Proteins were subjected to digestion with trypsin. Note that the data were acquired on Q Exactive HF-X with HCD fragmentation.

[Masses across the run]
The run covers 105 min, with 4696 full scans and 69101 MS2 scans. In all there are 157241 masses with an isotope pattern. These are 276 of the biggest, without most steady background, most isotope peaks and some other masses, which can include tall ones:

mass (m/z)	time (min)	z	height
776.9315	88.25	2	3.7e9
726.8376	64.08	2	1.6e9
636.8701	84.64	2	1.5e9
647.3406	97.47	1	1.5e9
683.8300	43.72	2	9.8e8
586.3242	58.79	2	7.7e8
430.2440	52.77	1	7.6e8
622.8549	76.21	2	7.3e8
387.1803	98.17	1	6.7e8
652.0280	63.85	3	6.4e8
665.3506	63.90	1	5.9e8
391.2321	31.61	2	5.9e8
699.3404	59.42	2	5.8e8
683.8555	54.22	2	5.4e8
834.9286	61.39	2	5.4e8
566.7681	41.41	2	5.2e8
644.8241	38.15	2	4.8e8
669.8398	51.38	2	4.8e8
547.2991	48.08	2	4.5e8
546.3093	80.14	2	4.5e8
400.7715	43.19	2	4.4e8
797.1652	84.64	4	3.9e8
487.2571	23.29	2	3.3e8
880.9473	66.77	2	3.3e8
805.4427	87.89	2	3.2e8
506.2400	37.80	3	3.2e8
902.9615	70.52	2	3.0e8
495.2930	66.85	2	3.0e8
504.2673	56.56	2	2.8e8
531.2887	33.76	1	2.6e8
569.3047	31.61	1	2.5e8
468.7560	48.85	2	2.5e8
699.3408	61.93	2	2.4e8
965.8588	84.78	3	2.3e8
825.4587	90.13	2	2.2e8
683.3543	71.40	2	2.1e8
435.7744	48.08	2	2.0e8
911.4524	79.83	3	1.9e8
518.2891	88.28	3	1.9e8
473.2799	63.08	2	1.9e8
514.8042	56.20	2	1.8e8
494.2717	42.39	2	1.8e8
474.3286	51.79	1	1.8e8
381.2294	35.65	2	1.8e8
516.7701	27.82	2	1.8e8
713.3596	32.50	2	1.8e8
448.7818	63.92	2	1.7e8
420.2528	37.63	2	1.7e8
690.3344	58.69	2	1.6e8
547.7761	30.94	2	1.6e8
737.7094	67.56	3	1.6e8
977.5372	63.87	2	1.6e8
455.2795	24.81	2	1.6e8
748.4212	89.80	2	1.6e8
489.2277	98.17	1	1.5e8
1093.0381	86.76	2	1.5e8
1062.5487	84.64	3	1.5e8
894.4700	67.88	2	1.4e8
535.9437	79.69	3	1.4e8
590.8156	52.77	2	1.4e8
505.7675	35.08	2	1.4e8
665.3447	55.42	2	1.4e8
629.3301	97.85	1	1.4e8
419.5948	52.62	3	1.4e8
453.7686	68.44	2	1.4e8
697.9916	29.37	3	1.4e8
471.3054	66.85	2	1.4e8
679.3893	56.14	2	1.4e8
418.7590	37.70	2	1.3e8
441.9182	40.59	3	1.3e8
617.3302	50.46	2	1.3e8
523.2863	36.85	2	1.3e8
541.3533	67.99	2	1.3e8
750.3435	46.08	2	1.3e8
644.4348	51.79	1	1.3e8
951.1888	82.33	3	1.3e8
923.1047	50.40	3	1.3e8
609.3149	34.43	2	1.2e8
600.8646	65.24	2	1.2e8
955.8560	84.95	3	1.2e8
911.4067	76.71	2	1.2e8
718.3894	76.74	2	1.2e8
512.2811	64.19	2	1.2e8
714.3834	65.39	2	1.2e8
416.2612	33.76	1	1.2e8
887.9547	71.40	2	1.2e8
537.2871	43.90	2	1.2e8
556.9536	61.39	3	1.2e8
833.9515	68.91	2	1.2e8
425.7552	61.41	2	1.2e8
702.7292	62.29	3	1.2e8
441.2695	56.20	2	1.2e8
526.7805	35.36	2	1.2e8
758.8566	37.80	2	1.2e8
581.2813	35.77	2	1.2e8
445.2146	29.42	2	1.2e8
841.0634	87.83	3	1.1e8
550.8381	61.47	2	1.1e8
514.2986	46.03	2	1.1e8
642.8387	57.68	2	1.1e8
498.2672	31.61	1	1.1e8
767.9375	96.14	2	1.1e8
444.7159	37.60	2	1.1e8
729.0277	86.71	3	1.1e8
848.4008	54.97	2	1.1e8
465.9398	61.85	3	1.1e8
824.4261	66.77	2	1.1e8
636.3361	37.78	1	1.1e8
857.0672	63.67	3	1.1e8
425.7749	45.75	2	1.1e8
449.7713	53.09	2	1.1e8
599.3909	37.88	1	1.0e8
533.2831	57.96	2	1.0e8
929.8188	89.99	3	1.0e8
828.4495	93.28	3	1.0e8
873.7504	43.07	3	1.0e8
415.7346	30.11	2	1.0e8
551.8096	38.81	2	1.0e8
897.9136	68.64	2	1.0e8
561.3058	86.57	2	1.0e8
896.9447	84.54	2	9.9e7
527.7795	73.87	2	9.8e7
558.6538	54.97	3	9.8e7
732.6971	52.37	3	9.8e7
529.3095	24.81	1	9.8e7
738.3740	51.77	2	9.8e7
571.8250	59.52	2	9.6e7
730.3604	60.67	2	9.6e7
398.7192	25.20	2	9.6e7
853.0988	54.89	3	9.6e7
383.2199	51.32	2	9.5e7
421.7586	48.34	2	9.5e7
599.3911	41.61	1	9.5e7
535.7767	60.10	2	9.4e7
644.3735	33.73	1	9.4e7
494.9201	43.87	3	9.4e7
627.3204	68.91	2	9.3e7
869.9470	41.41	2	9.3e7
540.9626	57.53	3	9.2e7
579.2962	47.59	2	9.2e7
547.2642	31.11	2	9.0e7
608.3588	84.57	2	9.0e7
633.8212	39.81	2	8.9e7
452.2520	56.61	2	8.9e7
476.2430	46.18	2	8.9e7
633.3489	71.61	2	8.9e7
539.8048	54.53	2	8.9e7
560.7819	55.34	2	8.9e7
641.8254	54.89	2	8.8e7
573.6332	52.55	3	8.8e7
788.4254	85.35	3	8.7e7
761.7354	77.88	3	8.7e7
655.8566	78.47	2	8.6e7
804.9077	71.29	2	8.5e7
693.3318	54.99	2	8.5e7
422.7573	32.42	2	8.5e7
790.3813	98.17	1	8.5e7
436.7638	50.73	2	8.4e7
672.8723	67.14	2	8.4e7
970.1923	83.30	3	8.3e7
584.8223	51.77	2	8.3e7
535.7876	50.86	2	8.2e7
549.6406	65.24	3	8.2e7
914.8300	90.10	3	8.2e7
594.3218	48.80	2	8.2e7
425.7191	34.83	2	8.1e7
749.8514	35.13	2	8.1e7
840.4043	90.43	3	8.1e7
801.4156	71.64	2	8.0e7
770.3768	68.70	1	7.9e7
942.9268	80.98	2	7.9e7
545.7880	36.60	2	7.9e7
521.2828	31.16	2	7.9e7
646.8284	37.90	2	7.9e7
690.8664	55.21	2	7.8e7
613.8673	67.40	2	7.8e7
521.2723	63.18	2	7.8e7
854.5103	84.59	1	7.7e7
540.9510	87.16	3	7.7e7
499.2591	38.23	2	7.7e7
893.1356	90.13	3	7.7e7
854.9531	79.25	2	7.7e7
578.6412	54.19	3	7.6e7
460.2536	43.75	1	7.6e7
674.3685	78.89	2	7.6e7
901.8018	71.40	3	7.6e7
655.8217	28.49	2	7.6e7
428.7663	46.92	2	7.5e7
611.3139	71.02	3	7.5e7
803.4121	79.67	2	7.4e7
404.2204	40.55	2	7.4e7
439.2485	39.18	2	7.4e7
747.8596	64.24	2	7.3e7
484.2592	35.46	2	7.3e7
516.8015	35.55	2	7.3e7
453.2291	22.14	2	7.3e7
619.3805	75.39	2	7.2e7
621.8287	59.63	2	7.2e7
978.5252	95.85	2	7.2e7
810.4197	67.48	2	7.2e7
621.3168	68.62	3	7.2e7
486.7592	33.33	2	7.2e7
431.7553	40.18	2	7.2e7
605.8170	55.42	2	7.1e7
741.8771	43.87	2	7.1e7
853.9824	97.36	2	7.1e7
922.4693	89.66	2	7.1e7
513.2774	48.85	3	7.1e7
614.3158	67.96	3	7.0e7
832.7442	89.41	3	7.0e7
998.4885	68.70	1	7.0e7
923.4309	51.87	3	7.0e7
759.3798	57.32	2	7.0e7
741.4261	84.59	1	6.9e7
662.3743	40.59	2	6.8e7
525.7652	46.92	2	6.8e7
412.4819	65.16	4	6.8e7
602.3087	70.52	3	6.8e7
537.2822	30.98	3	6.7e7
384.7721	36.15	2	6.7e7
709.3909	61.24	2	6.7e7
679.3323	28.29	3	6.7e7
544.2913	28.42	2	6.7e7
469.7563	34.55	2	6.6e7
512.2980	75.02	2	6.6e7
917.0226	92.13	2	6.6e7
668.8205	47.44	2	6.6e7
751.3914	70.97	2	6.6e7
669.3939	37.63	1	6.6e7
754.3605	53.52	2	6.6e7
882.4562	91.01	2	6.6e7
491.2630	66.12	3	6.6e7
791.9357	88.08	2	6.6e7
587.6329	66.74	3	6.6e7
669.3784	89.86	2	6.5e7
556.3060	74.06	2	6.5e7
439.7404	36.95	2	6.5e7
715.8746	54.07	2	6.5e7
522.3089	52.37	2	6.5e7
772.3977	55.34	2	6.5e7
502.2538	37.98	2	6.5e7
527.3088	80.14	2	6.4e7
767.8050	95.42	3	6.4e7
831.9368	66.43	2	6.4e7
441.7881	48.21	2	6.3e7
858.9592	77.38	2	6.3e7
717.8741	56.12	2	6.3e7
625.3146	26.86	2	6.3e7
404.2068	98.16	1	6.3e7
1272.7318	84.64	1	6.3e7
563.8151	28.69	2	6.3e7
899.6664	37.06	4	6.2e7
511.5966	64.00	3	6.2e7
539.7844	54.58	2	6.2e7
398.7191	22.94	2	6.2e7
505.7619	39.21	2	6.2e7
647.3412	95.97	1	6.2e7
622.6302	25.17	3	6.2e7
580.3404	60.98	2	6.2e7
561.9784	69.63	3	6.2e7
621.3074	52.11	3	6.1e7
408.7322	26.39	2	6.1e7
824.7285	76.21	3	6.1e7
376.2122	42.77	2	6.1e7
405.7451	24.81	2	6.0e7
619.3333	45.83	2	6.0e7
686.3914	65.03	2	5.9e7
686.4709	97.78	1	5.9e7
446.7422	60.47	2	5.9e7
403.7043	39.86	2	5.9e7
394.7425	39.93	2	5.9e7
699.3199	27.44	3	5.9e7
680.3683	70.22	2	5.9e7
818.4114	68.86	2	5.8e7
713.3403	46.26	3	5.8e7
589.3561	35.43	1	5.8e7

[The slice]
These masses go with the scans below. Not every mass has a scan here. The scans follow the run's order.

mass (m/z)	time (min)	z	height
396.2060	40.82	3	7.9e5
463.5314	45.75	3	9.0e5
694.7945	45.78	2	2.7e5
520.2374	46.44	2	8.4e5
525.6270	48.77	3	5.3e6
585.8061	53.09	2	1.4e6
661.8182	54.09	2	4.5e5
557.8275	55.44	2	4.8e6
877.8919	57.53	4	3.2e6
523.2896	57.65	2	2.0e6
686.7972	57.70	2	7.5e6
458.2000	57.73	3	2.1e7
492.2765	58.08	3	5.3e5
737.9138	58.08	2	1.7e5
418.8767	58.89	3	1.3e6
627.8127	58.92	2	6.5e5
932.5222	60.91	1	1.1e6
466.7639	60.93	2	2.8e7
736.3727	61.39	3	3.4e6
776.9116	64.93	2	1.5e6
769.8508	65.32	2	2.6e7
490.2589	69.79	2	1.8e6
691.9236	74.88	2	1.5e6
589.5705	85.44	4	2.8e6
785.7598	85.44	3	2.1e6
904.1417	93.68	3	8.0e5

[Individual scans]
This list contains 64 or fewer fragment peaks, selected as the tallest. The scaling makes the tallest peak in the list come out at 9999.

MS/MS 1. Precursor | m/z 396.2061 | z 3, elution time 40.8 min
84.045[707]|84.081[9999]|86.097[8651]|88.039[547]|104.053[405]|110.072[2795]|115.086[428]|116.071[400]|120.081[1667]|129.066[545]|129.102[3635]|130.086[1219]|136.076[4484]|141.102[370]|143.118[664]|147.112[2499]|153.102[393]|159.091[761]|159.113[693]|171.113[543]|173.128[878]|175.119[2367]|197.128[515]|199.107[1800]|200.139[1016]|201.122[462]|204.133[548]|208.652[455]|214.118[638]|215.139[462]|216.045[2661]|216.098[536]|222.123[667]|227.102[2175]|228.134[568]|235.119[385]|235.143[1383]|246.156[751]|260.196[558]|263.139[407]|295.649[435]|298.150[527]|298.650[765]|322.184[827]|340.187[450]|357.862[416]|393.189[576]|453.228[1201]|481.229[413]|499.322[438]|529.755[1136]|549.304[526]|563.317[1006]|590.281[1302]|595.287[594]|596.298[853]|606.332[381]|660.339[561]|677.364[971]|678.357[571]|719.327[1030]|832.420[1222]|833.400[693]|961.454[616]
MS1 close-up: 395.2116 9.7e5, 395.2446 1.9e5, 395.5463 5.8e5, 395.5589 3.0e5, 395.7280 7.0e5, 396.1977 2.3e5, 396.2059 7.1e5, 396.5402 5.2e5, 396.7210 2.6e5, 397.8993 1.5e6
Ranked matches:
#1 KPEIEHMFR (99%)
Fragment annotation: 175.119: y1 | 322.184: y2 | 453.228: y3 | 590.281: y4 | 295.649: y4++ | 719.327: y5 | 832.420: y6 | 961.454: y7 | 481.229: y7++ | 529.755: y8++ | 340.187: internal PEI | 84.045: immonium E-H2O | 84.081: immonium K-NH3 | 86.097: immonium L/I | 104.053: immonium M | 110.072: immonium H | 120.081: immonium F

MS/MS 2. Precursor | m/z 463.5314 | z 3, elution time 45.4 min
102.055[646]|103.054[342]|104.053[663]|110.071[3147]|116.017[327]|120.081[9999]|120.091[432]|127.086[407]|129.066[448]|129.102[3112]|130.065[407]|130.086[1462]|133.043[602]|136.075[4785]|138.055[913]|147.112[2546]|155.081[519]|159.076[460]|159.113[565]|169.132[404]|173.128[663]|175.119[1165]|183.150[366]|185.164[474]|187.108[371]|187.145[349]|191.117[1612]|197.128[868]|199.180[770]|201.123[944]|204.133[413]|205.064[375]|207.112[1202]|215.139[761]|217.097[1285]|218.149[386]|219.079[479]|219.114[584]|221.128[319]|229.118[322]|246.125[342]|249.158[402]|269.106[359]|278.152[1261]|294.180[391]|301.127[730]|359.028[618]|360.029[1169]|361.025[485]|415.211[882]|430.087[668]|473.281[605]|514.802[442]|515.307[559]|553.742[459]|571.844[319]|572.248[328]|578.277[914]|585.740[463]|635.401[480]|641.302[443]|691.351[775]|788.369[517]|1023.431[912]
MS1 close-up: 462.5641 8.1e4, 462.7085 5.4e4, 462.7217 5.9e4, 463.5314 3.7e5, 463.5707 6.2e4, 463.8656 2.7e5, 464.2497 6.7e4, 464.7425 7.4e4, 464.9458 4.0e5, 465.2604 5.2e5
Ranked matches:
#1 FAM(+15.99)GDC(+57.02)LYHMK (99%)
Fragment annotation: 147.112: y1 | 278.152: y2 | 415.211: y3 | 578.277: y4 | 691.351: y5 | 1023.431: y8 | 585.740: y9++ | 219.114: b2 | 129.102: y1-H2O | 130.086: y1-NH3 | 553.742: y9-CH4SO++ | 191.117: a2 | 205.064: internal M(+15.99)G | 219.079: internal AM(+15.99) | 269.106: internal HM | 301.127: internal YH | 104.053: immonium M | 110.071: immonium H | 120.081: immonium F | 133.043: immonium C(cam) | 136.075: immonium Y

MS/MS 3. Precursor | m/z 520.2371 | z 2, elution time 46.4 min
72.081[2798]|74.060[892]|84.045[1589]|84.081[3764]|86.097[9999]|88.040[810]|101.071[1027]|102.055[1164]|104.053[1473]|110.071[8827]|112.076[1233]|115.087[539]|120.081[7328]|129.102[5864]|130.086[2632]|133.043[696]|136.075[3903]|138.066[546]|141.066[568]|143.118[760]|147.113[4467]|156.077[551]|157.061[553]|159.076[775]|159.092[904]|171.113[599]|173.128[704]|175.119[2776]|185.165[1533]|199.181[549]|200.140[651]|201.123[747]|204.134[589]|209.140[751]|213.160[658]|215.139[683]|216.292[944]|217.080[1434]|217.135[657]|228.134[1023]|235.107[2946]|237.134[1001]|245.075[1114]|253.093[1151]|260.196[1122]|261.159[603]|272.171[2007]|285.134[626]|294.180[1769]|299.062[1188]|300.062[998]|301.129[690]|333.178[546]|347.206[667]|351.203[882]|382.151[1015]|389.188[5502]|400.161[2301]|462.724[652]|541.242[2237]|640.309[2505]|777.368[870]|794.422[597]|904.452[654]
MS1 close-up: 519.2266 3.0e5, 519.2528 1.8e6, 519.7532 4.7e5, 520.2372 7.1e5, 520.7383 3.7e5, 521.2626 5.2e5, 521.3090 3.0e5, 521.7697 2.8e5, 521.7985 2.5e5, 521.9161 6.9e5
Ranked matches:
#1 DFHVSC(+57.02)FK (99%)
Fragment annotation: 147.113: y1 | 294.180: y2 | 541.242: y4 | 640.309: y5 | 777.368: y6 | 389.188: y6++ | 462.724: y7++ | 400.161: b3 | 129.102: y1-H2O | 130.086: y1-NH3 | 382.151: b3-H2O | 88.040: a1 | 235.107: a2 | 209.140: internal HV-CO | 237.134: internal HV | 285.134: internal FH | 72.081: immonium V | 84.081: immonium K-NH3 | 110.071: immonium H | 120.081: immonium F | 133.043: immonium C(cam)

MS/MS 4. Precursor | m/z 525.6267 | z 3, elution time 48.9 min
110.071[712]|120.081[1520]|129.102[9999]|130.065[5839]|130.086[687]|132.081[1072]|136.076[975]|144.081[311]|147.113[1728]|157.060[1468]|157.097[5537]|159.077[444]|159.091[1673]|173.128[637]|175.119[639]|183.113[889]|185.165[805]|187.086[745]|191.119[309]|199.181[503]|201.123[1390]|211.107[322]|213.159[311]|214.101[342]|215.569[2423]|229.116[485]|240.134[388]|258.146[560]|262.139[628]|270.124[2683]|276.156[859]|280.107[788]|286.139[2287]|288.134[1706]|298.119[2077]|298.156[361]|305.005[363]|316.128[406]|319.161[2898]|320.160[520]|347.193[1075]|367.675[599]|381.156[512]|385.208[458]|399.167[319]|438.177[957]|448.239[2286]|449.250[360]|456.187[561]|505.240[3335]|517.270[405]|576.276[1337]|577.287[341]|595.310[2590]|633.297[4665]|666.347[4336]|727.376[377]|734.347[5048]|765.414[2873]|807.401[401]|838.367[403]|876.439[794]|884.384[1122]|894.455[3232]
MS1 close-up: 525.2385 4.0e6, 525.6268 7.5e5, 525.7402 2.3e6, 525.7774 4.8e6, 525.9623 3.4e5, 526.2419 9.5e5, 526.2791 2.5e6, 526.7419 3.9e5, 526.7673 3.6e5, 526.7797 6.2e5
Ranked matches: none found

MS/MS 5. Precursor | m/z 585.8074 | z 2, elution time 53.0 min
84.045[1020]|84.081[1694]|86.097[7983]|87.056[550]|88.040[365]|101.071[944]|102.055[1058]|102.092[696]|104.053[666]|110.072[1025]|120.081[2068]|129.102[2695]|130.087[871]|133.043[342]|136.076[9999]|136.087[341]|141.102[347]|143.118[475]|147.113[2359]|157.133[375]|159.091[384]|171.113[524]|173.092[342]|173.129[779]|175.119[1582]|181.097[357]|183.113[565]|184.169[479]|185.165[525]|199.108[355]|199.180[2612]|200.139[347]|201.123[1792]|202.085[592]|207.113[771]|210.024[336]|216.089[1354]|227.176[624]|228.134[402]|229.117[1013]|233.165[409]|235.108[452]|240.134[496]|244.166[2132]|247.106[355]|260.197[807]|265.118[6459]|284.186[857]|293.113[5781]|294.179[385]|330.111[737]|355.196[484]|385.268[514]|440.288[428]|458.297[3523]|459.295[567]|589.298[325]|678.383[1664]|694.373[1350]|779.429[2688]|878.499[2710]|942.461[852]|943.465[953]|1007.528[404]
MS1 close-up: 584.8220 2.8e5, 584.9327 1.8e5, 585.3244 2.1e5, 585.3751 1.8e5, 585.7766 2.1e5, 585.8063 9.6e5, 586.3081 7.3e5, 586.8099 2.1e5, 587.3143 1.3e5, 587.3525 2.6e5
Ranked matches:
#1 YEVTGYPTIK (99%)
Fragment annotation: 147.113: y1 | 260.197: y2 | 458.297: y4 | 678.383: y6 | 779.429: y7 | 878.499: y8 | 293.113: b2 | 129.102: y1-H2O | 130.087: y1-NH3 | 440.288: y4-H2O | 265.118: a2 | 171.113: internal PT-CO | 173.129: internal VT-CO | 181.097: internal PT-H2O | 183.113: internal VT-H2O | 199.108: internal PT | 201.123: internal VT | 229.117: internal EV | 84.045: immonium E-H2O | 84.081: immonium K-NH3 | 86.097: immonium L/I | 102.055: immonium E | 136.076: immonium Y

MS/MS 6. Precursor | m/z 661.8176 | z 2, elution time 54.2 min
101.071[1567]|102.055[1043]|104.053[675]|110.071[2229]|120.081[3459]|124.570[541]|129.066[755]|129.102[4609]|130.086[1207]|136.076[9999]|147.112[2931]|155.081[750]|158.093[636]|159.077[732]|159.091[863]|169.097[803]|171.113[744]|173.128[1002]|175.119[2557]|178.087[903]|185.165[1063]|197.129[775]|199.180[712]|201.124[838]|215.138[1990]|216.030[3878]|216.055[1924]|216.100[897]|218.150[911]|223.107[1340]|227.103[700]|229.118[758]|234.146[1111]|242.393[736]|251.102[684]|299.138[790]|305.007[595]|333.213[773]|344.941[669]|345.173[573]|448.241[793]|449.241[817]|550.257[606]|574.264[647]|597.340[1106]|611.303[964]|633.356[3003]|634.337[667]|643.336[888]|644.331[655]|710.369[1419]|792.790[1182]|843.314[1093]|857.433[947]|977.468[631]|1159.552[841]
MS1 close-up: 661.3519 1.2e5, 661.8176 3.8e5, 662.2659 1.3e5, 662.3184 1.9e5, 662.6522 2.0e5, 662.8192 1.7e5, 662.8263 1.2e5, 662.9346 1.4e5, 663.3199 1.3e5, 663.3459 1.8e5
Ranked matches:
#1 YSNTFVYDVSK (99%)
Fragment annotation: 147.112: y1 | 234.146: y2 | 333.213: y3 | 448.241: y4 | 611.303: y5 | 710.369: y6 | 857.433: y7 | 1159.552: y10 | 251.102: b2 | 129.102: y1-H2O | 130.086: y1-NH3 | 223.107: a2 | 120.081: immonium F | 136.076: immonium Y

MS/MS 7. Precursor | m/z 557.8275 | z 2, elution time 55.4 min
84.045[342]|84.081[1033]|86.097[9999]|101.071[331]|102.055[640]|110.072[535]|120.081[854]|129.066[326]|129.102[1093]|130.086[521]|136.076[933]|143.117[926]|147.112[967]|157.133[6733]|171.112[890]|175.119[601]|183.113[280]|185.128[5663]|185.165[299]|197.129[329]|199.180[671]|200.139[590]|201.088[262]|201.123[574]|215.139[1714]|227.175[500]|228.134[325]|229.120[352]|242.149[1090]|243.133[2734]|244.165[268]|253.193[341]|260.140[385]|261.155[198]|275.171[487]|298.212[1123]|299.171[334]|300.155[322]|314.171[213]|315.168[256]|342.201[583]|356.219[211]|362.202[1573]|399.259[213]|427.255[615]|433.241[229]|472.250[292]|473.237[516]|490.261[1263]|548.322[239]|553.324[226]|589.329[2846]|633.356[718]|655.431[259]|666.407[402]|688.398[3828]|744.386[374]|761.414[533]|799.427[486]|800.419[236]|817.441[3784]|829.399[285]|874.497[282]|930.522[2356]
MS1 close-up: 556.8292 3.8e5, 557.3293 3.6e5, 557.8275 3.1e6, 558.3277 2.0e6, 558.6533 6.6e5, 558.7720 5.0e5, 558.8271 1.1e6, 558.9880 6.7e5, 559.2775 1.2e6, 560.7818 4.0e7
Ranked matches:
#1 ALLEVVQSGAK (99%)
Fragment annotation: 147.112: y1 | 275.171: y3 | 362.202: y4 | 490.261: y5 | 589.329: y6 | 688.398: y7 | 817.441: y8 | 930.522: y9 | 185.128: b2 | 298.212: b3 | 427.255: b4 | 129.102: y1-H2O | 130.086: y1-NH3 | 200.139: y2-H2O | 201.123: y2-NH3 | 472.250: y5-H2O | 473.237: y5-NH3 | 799.427: y8-H2O | 800.419: y8-NH3 | 157.133: a2 | 399.259: a4 | 129.066: internal GA | 199.180: internal LL-CO | 215.139: internal LE-CO | 227.175: internal LL | 228.134: internal VQ | 229.120: internal EV | 243.133: internal LE | 315.168: internal VQS | 342.201: internal LEV | 356.219: internal LLE | 84.045: immonium E-H2O | 84.081: immonium K-NH3 | 86.097: immonium L/I | 101.071: immonium Q | 102.055: immonium E

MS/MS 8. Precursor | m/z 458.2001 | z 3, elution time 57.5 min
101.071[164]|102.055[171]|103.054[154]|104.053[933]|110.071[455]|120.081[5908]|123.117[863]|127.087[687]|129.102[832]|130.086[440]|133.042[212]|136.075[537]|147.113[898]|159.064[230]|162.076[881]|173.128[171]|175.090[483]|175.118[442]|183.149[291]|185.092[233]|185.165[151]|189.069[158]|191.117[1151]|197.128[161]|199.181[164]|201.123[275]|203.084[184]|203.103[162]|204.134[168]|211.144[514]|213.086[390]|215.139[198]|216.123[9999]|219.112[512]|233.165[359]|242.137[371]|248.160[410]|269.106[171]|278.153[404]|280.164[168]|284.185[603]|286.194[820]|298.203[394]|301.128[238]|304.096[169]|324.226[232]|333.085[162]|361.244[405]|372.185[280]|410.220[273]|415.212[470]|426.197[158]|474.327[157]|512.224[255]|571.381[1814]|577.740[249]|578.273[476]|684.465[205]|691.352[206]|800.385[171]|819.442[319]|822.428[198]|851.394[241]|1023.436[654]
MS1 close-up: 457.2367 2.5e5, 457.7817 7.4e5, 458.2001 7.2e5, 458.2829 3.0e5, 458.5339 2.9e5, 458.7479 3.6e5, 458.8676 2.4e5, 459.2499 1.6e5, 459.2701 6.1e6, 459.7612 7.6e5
Relative to scan 2, the neutral mass is about 15.99 Da lighter. Shared peaks include that scan's b2, y1, y2, y3, y4, y5 and y8. Moved by the same mass, divided by the ion's charge: scan 2's y9++ to 577.740.
Ranked matches:
#1 FAMGDC(+57.02)LYHMK (99%)
Fragment annotation: 147.113: y1 | 278.153: y2 | 415.212: y3 | 578.273: y4 | 691.352: y5 | 851.394: y6 | 426.197: y6++ | 1023.436: y8 | 512.224: y8++ | 577.740: y9++ | 219.112: b2 | 129.102: y1-H2O | 130.086: y1-NH3 | 191.117: a2 | 304.096: internal MGD | 333.085: internal GDC(+57.02) | 104.053: immonium M | 110.071: immonium H | 120.081: immonium F | 133.042: immonium C(cam) | 136.075: immonium Y

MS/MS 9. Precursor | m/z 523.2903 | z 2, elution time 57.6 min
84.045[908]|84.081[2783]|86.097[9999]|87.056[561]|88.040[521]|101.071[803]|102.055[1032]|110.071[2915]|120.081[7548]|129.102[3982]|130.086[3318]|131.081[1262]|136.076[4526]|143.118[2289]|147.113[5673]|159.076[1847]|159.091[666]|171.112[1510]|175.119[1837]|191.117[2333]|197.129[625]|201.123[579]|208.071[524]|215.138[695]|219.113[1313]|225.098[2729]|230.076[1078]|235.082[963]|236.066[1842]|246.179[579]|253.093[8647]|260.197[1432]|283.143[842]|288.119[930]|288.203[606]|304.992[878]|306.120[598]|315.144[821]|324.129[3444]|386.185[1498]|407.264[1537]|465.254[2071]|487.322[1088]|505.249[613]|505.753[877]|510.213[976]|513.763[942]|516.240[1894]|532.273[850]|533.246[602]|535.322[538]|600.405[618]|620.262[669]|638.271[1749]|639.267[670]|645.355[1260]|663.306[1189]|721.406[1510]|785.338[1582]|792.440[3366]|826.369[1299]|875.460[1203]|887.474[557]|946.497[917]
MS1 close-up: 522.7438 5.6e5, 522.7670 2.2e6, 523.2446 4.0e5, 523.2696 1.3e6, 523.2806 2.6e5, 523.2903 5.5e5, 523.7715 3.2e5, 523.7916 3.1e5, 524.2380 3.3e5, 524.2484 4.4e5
Ranked matches:
#1 VADC(+57.02)LGALVK (99%)
Fragment annotation: 147.113: y1 | 246.179: y2 | 487.322: y5 | 600.405: y6 | 875.460: y8 | 946.497: y9 | 171.112: b2 | 129.102: y1-H2O | 130.086: y1-NH3 | 143.118: a2 | 84.081: immonium K-NH3 | 86.097: immonium L/I | 88.040: immonium D

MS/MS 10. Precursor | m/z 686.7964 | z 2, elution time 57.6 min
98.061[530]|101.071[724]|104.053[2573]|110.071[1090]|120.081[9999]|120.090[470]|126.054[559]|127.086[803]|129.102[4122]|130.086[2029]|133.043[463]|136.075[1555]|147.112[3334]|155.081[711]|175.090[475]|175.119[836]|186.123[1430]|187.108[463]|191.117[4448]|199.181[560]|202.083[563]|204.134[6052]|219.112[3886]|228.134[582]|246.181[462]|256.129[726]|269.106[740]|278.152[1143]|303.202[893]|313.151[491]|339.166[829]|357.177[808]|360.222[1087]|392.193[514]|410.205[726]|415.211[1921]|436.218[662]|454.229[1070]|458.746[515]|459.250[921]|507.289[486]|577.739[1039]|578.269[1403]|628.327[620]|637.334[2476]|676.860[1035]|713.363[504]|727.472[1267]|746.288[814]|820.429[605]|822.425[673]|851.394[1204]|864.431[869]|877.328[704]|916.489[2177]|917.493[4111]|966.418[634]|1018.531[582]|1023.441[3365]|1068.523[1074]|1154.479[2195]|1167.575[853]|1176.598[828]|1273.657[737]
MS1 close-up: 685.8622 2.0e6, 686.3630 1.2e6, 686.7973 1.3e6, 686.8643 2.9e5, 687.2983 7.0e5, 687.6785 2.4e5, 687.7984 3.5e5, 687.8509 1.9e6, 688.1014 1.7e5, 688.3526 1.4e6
The same neutral mass as scan 8, in a different charge state and at about the same time. Shared peaks include that scan's b2, y1, y2, y3, y4, y6, y8 and y9++.
Ranked matches:
#1 FAMGDC(+57.02)LYHMK (99%)
Fragment annotation: 147.112: y1 | 278.152: y2 | 415.211: y3 | 578.269: y4 | 851.394: y6 | 966.418: y7 | 1023.441: y8 | 1154.479: y9 | 577.739: y9++ | 219.112: b2 | 129.102: y1-H2O | 130.086: y1-NH3 | 191.117: a2 | 269.106: internal HM | 104.053: immonium M | 110.071: immonium H | 120.081: immonium F | 133.043: immonium C(cam) | 136.075: immonium Y

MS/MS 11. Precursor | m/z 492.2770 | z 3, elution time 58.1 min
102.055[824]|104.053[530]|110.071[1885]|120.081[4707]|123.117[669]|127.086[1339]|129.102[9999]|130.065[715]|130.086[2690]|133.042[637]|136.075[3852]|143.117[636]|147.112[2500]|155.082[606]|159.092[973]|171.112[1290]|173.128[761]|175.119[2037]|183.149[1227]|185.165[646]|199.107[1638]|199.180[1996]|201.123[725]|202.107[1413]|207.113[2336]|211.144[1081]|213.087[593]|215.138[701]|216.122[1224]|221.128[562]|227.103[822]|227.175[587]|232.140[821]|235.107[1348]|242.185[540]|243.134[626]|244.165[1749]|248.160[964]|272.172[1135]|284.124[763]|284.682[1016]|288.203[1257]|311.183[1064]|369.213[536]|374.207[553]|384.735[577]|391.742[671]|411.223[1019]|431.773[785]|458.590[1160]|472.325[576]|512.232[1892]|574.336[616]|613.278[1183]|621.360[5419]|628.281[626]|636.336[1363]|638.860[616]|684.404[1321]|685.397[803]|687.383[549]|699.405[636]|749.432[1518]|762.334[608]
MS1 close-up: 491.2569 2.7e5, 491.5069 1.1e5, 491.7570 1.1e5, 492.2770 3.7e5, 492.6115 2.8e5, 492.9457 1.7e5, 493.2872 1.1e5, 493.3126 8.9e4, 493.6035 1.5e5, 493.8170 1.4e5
Ranked matches:
#1 TPEGIDIKPLYTK (99%)
Fragment annotation: 147.112: y1 | 248.160: y2 | 411.223: y3 | 621.360: y5 | 311.183: y5++ | 431.773: y7++ | 574.336: y10++ | 638.860: y11++ | 687.383: y12++ | 458.590: y12+++ | 199.107: b2 | 613.278: b6 | 129.102: y1-H2O | 130.086: y1-NH3 | 171.112: a2 | 284.124: internal PEG | 374.207: internal PLY | 512.232: internal PEGID | 102.055: immonium E | 136.075: immonium Y

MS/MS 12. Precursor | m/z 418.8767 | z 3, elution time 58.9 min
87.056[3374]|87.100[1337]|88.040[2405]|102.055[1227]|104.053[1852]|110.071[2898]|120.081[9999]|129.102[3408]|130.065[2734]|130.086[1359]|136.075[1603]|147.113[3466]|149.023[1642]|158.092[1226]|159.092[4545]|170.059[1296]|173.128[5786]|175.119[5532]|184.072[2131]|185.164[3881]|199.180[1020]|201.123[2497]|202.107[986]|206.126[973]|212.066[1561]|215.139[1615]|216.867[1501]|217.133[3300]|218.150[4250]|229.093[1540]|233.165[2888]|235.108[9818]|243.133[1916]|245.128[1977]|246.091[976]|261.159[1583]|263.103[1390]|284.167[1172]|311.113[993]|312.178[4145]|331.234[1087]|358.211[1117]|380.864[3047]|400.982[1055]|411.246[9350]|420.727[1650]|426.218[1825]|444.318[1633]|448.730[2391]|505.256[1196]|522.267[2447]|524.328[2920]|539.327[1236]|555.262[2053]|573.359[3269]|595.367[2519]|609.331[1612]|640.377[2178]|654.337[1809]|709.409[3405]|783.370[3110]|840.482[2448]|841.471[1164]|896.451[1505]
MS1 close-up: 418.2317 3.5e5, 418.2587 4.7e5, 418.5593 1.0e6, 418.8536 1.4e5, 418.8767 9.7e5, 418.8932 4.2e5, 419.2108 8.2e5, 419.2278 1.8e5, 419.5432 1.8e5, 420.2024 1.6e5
Ranked matches:
#1 NNWMNAIVHR (99%)
Fragment annotation: 175.119: y1 | 312.178: y2 | 411.246: y3 | 206.126: y3++ | 524.328: y4 | 595.367: y5 | 709.409: y6 | 420.727: y7++ | 380.864: y9+++ | 229.093: b2 | 158.092: y1-NH3 | 505.256: y8-NH3++ | 212.066: b2-NH3 | 87.056: a1 | 104.053: immonium M | 110.071: immonium H | 159.092: immonium W
Probably mixed in: LPFLEVEHNR, charge 3, m/z 418.56; its peaks: 358.211: b3 | 426.218: y3 | 555.262: y4 | 783.370: y6 | 896.451: y7

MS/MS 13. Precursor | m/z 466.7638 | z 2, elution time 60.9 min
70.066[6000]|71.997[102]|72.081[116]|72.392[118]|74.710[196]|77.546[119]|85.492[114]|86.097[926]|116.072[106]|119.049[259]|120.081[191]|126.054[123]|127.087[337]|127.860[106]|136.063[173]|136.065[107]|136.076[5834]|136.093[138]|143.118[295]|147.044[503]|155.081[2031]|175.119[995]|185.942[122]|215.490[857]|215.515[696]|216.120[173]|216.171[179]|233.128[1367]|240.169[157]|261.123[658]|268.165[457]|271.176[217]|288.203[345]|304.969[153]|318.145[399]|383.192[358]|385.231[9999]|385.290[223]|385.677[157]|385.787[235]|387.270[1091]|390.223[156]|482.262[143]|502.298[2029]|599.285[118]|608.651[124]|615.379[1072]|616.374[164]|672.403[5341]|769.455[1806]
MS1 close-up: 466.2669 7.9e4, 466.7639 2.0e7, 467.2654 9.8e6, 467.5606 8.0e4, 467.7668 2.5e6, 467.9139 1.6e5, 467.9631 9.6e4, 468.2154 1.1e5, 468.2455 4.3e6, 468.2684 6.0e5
Ranked matches:
#1 YPGLDVLR (99%)
Fragment annotation: 175.119: y1 | 288.203: y2 | 387.270: y3 | 502.298: y4 | 615.379: y5 | 672.403: y6 | 769.455: y7 | 385.231: y7++ | 261.123: b2 | 318.145: b3 | 271.176: y2-NH3 | 233.128: a2 | 127.087: internal PG-CO | 155.081: internal PG | 268.165: internal PGL | 383.192: internal PGLD | 482.262: internal PGLDV | 70.066: immonium P | 72.081: immonium V | 86.097: immonium L/I | 136.076: immonium Y

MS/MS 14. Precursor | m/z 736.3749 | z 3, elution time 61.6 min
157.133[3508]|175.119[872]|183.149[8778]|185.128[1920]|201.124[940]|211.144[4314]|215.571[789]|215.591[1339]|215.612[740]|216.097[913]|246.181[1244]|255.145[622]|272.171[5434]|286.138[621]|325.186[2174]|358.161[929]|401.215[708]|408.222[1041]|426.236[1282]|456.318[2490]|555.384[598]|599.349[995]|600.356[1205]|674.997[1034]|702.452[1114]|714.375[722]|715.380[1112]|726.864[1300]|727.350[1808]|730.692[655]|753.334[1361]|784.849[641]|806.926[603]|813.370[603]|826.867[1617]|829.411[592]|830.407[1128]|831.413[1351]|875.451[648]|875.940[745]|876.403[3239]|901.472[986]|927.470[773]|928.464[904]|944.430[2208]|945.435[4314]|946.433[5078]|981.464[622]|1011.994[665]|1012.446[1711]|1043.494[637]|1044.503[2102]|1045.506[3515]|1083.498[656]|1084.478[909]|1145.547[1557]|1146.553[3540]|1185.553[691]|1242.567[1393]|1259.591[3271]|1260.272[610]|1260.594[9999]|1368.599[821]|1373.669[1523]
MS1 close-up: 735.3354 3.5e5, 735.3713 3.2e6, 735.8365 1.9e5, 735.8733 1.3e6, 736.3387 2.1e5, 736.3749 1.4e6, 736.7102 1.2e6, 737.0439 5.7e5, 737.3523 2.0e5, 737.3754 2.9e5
Ranked matches:
#1 AIASDHSSQDLENHFVPLVK (90%)
Fragment annotation: 246.181: y2 | 456.318: y4 | 555.384: y5 | 702.452: y6 | 806.926: y14++ | 875.451: y15++ | 1011.994: y18++ | 674.997: y18+++ | 185.128: b2 | 1368.599: b13 | 753.334: b14++ | 826.867: b15++ | 876.403: b16++ | 981.464: b18++ | 325.186: b4-H2O | 157.133: a2 | 730.692: precursor-NH3+++ | 358.161: internal DLE

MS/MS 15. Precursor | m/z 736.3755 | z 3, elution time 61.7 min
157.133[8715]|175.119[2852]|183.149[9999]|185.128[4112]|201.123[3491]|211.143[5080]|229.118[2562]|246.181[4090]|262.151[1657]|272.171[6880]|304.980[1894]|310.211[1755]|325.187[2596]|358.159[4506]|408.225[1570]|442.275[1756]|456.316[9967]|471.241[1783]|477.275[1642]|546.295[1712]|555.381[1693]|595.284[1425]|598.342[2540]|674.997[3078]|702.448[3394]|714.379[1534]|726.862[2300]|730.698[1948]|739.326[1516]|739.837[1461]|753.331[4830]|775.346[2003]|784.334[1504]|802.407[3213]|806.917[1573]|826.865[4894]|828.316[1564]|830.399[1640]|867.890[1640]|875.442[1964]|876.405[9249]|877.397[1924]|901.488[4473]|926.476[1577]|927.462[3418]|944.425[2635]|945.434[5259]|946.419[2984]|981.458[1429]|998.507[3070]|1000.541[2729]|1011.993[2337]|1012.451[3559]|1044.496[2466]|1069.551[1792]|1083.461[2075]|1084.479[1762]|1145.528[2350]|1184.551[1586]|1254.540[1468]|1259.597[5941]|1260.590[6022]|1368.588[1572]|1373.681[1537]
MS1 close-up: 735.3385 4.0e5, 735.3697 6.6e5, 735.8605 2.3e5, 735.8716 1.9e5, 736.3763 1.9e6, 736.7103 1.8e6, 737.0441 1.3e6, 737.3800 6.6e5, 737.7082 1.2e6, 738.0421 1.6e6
The same precursor as scan 14 and at about the same time. The peaks in common include that scan's y2, y4, y5, y6, y14++, y15++, y18++ and y18+++.
Ranked matches:
#1 AIASDHSSQDLENHFVPLVK (99%)
Fragment annotation: 246.181: y2 | 456.316: y4 | 555.381: y5 | 702.448: y6 | 477.275: y8++ | 598.342: y10++ | 806.917: y14++ | 875.442: y15++ | 1011.993: y18++ | 674.997: y18+++ | 185.128: b2 | 595.284: b6 | 1012.451: b10 | 1254.540: b12 | 1368.588: b13 | 753.331: b14++ | 826.865: b15++ | 876.405: b16++ | 981.458: b18++ | 325.187: b4-H2O | 867.890: b16-NH3++ | 157.133: a2 | 730.698: precursor-NH3+++ | 310.211: internal VPL | 358.159: internal DLE

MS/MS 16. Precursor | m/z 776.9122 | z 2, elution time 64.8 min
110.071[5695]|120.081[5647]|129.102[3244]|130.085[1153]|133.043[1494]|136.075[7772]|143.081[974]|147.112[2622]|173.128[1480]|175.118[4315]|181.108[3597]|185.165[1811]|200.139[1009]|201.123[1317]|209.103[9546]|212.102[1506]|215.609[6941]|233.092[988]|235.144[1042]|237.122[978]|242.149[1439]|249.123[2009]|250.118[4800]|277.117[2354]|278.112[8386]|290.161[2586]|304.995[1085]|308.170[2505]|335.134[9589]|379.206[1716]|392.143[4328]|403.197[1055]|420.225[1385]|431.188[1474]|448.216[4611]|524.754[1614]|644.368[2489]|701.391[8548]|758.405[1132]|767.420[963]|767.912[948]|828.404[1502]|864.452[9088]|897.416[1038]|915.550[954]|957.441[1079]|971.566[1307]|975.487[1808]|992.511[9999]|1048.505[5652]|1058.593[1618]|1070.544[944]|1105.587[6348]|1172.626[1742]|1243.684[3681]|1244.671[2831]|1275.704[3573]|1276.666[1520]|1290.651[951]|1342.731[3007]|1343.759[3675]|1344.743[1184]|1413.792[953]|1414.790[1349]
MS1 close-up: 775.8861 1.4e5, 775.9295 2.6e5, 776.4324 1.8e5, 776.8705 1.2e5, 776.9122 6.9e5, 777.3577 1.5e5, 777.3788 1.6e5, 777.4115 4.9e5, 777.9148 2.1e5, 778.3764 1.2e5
Ranked matches: not identified

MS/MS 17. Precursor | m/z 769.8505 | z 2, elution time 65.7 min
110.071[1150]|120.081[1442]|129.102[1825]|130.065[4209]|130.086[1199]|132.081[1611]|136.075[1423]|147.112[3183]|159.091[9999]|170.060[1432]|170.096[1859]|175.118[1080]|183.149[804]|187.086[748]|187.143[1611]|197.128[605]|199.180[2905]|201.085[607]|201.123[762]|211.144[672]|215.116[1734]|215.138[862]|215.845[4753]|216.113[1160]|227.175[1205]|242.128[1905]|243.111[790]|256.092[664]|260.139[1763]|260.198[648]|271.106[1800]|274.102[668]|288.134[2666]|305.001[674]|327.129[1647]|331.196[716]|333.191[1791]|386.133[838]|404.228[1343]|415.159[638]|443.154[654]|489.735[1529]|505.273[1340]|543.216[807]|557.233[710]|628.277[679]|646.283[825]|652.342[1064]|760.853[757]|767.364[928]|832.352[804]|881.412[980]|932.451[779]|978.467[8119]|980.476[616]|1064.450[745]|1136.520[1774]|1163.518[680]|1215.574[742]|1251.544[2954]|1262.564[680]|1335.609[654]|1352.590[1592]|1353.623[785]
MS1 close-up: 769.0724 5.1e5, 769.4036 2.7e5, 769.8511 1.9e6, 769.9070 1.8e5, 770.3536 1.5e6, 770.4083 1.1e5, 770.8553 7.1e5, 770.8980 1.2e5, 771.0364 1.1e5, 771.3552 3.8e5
Ranked matches:
#1 WTDGTPNDFTAWK (99%)
Fragment annotation: 147.112: y1 | 333.191: y2 | 404.228: y3 | 505.273: y4 | 652.342: y5 | 767.364: y6 | 881.412: y7 | 978.467: y8 | 489.735: y8++ | 1136.520: y10 | 1251.544: y11 | 1352.590: y12 | 288.134: b2 | 129.102: y1-H2O | 130.086: y1-NH3 | 543.216: b5-H2O | 260.139: a2 | 760.853: precursor-H2O++ | 256.092: internal TDG-H2O | 274.102: internal TDG | 327.129: internal PND | 646.283: internal PNDFTA | 120.081: immonium F | 159.091: immonium W

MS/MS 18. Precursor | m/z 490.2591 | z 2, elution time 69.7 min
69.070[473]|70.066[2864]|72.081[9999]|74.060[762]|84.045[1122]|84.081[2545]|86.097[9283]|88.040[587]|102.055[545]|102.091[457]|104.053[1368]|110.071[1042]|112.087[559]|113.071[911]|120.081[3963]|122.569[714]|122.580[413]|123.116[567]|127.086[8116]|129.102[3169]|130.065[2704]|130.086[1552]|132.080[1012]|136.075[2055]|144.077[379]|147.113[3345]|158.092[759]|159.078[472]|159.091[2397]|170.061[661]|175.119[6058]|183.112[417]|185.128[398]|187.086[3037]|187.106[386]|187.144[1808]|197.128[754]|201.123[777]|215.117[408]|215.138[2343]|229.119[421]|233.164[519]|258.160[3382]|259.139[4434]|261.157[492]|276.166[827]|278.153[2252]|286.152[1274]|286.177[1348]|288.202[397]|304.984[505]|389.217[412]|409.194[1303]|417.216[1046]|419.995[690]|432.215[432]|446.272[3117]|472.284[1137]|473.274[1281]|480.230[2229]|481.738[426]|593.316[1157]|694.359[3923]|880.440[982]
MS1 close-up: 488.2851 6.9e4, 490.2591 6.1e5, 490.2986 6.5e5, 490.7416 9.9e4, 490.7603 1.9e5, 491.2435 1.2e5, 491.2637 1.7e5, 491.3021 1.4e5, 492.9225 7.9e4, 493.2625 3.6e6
Ranked matches: unknown

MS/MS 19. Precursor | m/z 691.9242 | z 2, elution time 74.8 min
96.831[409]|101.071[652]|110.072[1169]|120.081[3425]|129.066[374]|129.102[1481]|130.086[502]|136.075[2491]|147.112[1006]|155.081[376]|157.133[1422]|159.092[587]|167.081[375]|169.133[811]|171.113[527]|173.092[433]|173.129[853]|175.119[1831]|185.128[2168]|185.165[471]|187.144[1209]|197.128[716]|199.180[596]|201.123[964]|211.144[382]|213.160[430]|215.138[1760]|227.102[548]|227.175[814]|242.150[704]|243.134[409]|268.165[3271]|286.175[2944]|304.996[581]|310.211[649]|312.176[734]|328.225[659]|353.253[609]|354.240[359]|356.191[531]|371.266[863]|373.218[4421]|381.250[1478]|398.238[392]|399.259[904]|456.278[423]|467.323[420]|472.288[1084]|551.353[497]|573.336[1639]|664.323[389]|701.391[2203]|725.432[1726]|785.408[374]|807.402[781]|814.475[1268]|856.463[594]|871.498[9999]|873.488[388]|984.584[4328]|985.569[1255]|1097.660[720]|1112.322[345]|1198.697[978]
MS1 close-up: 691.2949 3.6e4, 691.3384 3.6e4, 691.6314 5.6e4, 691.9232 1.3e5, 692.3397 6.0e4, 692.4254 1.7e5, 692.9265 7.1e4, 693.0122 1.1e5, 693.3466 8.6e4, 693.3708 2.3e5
Ranked matches:
#1 LATLLGLQTVPTR (99%)
Fragment annotation: 175.119: y1 | 373.218: y3 | 472.288: y4 | 573.336: y5 | 701.391: y6 | 814.475: y7 | 871.498: y8 | 984.584: y9 | 1097.660: y10 | 185.128: b2 | 286.175: b3 | 399.259: b4 | 356.191: y3-NH3 | 268.165: b3-H2O | 381.250: b4-H2O | 551.353: b6-H2O | 157.133: a2 | 371.266: a4 | 155.081: internal AT-H2O | 169.133: internal VP-CO | 171.113: internal LG | 173.092: internal AT | 173.129: internal TV-CO | 187.144: internal TL-CO | 197.128: internal VP | 199.180: internal LL-CO | 201.123: internal TV | 215.138: internal TL | 227.175: internal LL | 242.150: internal LQ | 310.211: internal TLL-H2O | 328.225: internal TLL | 101.071: immonium Q

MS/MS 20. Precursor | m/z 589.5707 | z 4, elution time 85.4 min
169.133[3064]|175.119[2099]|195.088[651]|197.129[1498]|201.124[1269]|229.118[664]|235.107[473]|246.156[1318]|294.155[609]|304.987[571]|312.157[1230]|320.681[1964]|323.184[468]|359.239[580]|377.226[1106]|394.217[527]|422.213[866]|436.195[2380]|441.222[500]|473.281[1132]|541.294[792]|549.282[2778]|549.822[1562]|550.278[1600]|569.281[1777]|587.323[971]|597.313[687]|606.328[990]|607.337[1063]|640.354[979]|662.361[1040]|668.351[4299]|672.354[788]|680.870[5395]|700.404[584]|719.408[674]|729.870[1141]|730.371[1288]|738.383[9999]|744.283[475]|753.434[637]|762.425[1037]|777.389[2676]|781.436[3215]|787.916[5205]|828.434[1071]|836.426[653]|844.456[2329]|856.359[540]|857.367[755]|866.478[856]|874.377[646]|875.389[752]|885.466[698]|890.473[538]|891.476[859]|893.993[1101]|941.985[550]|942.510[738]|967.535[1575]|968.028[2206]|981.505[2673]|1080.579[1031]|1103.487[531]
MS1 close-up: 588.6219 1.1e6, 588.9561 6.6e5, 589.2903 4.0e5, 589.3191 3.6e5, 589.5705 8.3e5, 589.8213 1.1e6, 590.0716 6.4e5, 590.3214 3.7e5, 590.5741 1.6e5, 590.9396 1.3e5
Ranked matches:
#1 AGVGHFVLVDFDRIELNNIAR (99%)
Fragment annotation: 175.119: y1 | 246.156: y2 | 359.239: y3 | 473.281: y4 | 587.323: y5 | 700.404: y6 | 549.822: y9++ | 607.337: y10++ | 680.870: y11++ | 738.383: y12++ | 787.916: y13++ | 844.456: y14++ | 893.993: y15++ | 967.535: y16++ | 422.213: b5 | 569.281: b6 | 668.351: b7 | 781.436: b8 | 828.434: b15++ | 941.985: b17++ | 672.354: y11-NH3++ | 729.870: y12-NH3++ | 885.466: y15-NH3++ | 394.217: a5 | 640.354: a7 | 753.434: a8 | 195.088: internal GH | 294.155: internal VGH | 441.222: internal VGHF | 730.371: y12-NH3++ isotope | 968.028: y16++ isotope

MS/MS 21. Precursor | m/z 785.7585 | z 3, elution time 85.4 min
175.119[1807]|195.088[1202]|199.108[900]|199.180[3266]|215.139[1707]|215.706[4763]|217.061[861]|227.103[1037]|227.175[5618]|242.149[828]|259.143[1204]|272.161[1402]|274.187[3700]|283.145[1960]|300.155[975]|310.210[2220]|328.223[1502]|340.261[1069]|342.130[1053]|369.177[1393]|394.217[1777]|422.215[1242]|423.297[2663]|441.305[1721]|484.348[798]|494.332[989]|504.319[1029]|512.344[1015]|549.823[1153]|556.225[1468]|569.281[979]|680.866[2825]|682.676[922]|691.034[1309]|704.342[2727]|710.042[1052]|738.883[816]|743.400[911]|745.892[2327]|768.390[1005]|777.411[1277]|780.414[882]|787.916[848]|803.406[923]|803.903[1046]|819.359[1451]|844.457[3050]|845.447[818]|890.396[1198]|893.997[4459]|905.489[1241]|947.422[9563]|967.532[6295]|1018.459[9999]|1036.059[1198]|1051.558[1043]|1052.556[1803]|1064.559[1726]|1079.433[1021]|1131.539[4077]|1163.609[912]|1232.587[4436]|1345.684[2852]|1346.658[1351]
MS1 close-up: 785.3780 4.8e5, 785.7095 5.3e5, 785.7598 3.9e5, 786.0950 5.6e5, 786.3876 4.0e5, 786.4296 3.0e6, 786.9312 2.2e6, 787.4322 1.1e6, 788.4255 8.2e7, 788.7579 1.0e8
Same neutral mass as scan 20, in a different charge state and at about the same time. The peaks in common include scan 20's b6, y1, y9++, y11++, y13++, y14++, y15++ and y16++.
Ranked matches:
#1 AGVGHFVLVDFDRIELNNIAR (90%)
Fragment annotation: 175.119: y1 | 549.823: y9++ | 680.866: y11++ | 787.916: y13++ | 844.457: y14++ | 893.997: y15++ | 967.532: y16++ | 1036.059: y17++ | 1064.559: y18++ | 422.215: b5 | 569.281: b6 | 394.217: a5

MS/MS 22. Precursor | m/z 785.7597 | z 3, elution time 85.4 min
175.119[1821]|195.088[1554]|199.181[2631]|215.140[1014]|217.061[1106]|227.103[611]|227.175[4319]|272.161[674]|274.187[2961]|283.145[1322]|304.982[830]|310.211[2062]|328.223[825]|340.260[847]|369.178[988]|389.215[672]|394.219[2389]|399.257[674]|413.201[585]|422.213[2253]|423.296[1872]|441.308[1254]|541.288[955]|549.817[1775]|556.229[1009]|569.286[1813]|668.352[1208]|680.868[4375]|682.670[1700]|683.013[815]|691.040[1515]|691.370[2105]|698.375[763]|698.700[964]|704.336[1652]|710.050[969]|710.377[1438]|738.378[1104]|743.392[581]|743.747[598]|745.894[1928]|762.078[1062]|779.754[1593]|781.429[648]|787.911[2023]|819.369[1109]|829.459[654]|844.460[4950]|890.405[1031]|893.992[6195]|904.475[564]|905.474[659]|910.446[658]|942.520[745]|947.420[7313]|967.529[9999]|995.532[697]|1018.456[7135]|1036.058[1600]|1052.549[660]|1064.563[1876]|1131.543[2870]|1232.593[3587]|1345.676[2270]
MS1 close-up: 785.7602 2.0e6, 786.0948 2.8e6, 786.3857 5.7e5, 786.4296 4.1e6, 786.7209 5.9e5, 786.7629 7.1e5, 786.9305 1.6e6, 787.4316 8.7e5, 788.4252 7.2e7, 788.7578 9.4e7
The same neutral mass as scan 20, at another charge and at about the same time. The peaks in common include scan 20's y1, y9++, y11++, y12++, y13++, y14++, y15++ and y16++.
Ranked matches:
#1 AGVGHFVLVDFDRIELNNIAR (99%)
Fragment annotation: 175.119: y1 | 829.459: y7 | 942.520: y8 | 549.817: y9++ | 680.868: y11++ | 738.378: y12++ | 787.911: y13++ | 844.460: y14++ | 893.992: y15++ | 967.529: y16++ | 1036.058: y17++ | 1064.563: y18++ | 710.050: y18+++ | 762.078: y20+++ | 422.213: b5 | 569.286: b6 | 668.352: b7 | 781.429: b8 | 995.532: b10 | 698.375: b13-H2O++ | 394.219: a5 | 541.288: a6 | 779.754: precursor-H2O+++ | 710.377: y18+++ isotope

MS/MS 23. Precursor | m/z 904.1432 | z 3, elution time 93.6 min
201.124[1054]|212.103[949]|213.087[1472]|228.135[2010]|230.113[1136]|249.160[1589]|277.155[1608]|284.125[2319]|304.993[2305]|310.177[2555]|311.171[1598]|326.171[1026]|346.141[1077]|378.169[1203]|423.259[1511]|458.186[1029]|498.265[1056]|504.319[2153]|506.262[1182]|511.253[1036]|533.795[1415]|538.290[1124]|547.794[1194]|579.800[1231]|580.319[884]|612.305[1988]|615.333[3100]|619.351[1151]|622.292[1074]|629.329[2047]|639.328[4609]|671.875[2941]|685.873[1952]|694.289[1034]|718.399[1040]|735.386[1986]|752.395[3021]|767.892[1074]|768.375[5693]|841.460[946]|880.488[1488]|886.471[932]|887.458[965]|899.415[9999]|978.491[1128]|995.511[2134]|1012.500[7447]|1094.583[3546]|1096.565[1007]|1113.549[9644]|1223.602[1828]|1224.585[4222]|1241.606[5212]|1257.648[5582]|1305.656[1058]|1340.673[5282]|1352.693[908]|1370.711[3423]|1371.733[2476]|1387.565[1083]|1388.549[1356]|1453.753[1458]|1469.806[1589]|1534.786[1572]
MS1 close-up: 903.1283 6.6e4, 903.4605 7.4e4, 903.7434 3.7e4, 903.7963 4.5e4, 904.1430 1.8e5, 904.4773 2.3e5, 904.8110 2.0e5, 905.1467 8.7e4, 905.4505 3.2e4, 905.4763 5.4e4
Ranked matches:
#1 APDLNQLKDVYIVQTLMETDLYK (99%)
Fragment annotation: 310.177: y2 | 423.259: y3 | 538.290: y4 | 639.328: y5 | 768.375: y6 | 899.415: y7 | 1012.500: y8 | 1113.549: y9 | 1241.606: y10 | 1340.673: y11 | 1453.753: y12 | 284.125: b3 | 511.253: b5 | 752.395: b7 | 880.488: b8 | 995.511: b9 | 498.265: b9++ | 1094.583: b10 | 547.794: b10++ | 1257.648: b11 | 629.329: b11++ | 1370.711: b12 | 685.873: b12++ | 1469.806: b13 | 311.171: y5-H2O++ | 1223.602: y10-H2O | 1224.585: y10-NH3 | 612.305: y10-H2O++ | 622.292: b6-NH3 | 978.491: b9-NH3 | 212.103: internal QT-H2O | 213.087: internal PD | 228.135: internal LN | 230.113: internal QT | 249.160: internal YI-CO | 277.155: internal YI | 326.171: internal PDL | 378.169: internal DVY | 506.262: internal KDVY

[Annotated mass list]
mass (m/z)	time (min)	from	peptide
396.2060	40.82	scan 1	KPEIEHMFR
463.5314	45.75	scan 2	FAM(+15.99)GDC(+57.02)LYHMK
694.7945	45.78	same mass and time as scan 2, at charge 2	FAM(+15.99)GDC(+57.02)LYHMK
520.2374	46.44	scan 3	DFHVSC(+57.02)FK
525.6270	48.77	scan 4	unknown
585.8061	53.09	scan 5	YEVTGYPTIK
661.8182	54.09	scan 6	YSNTFVYDVSK
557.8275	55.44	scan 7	ALLEVVQSGAK
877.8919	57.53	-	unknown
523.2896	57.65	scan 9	VADC(+57.02)LGALVK
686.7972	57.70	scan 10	FAMGDC(+57.02)LYHMK
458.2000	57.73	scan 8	FAMGDC(+57.02)LYHMK
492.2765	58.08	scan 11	TPEGIDIKPLYTK
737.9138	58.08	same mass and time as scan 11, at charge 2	TPEGIDIKPLYTK
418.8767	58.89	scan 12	NNWMNAIVHR
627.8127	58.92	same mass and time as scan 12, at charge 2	NNWMNAIVHR
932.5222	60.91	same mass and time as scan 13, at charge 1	YPGLDVLR
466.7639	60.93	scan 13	YPGLDVLR
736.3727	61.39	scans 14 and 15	AIASDHSSQDLENHFVPLVK
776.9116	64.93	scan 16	unknown
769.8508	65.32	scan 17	WTDGTPNDFTAWK
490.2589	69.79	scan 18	unknown
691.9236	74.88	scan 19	LATLLGLQTVPTR
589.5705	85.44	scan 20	AGVGHFVLVDFDRIELNNIAR
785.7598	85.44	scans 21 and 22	AGVGHFVLVDFDRIELNNIAR
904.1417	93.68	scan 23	APDLNQLKDVYIVQTLMETDLYK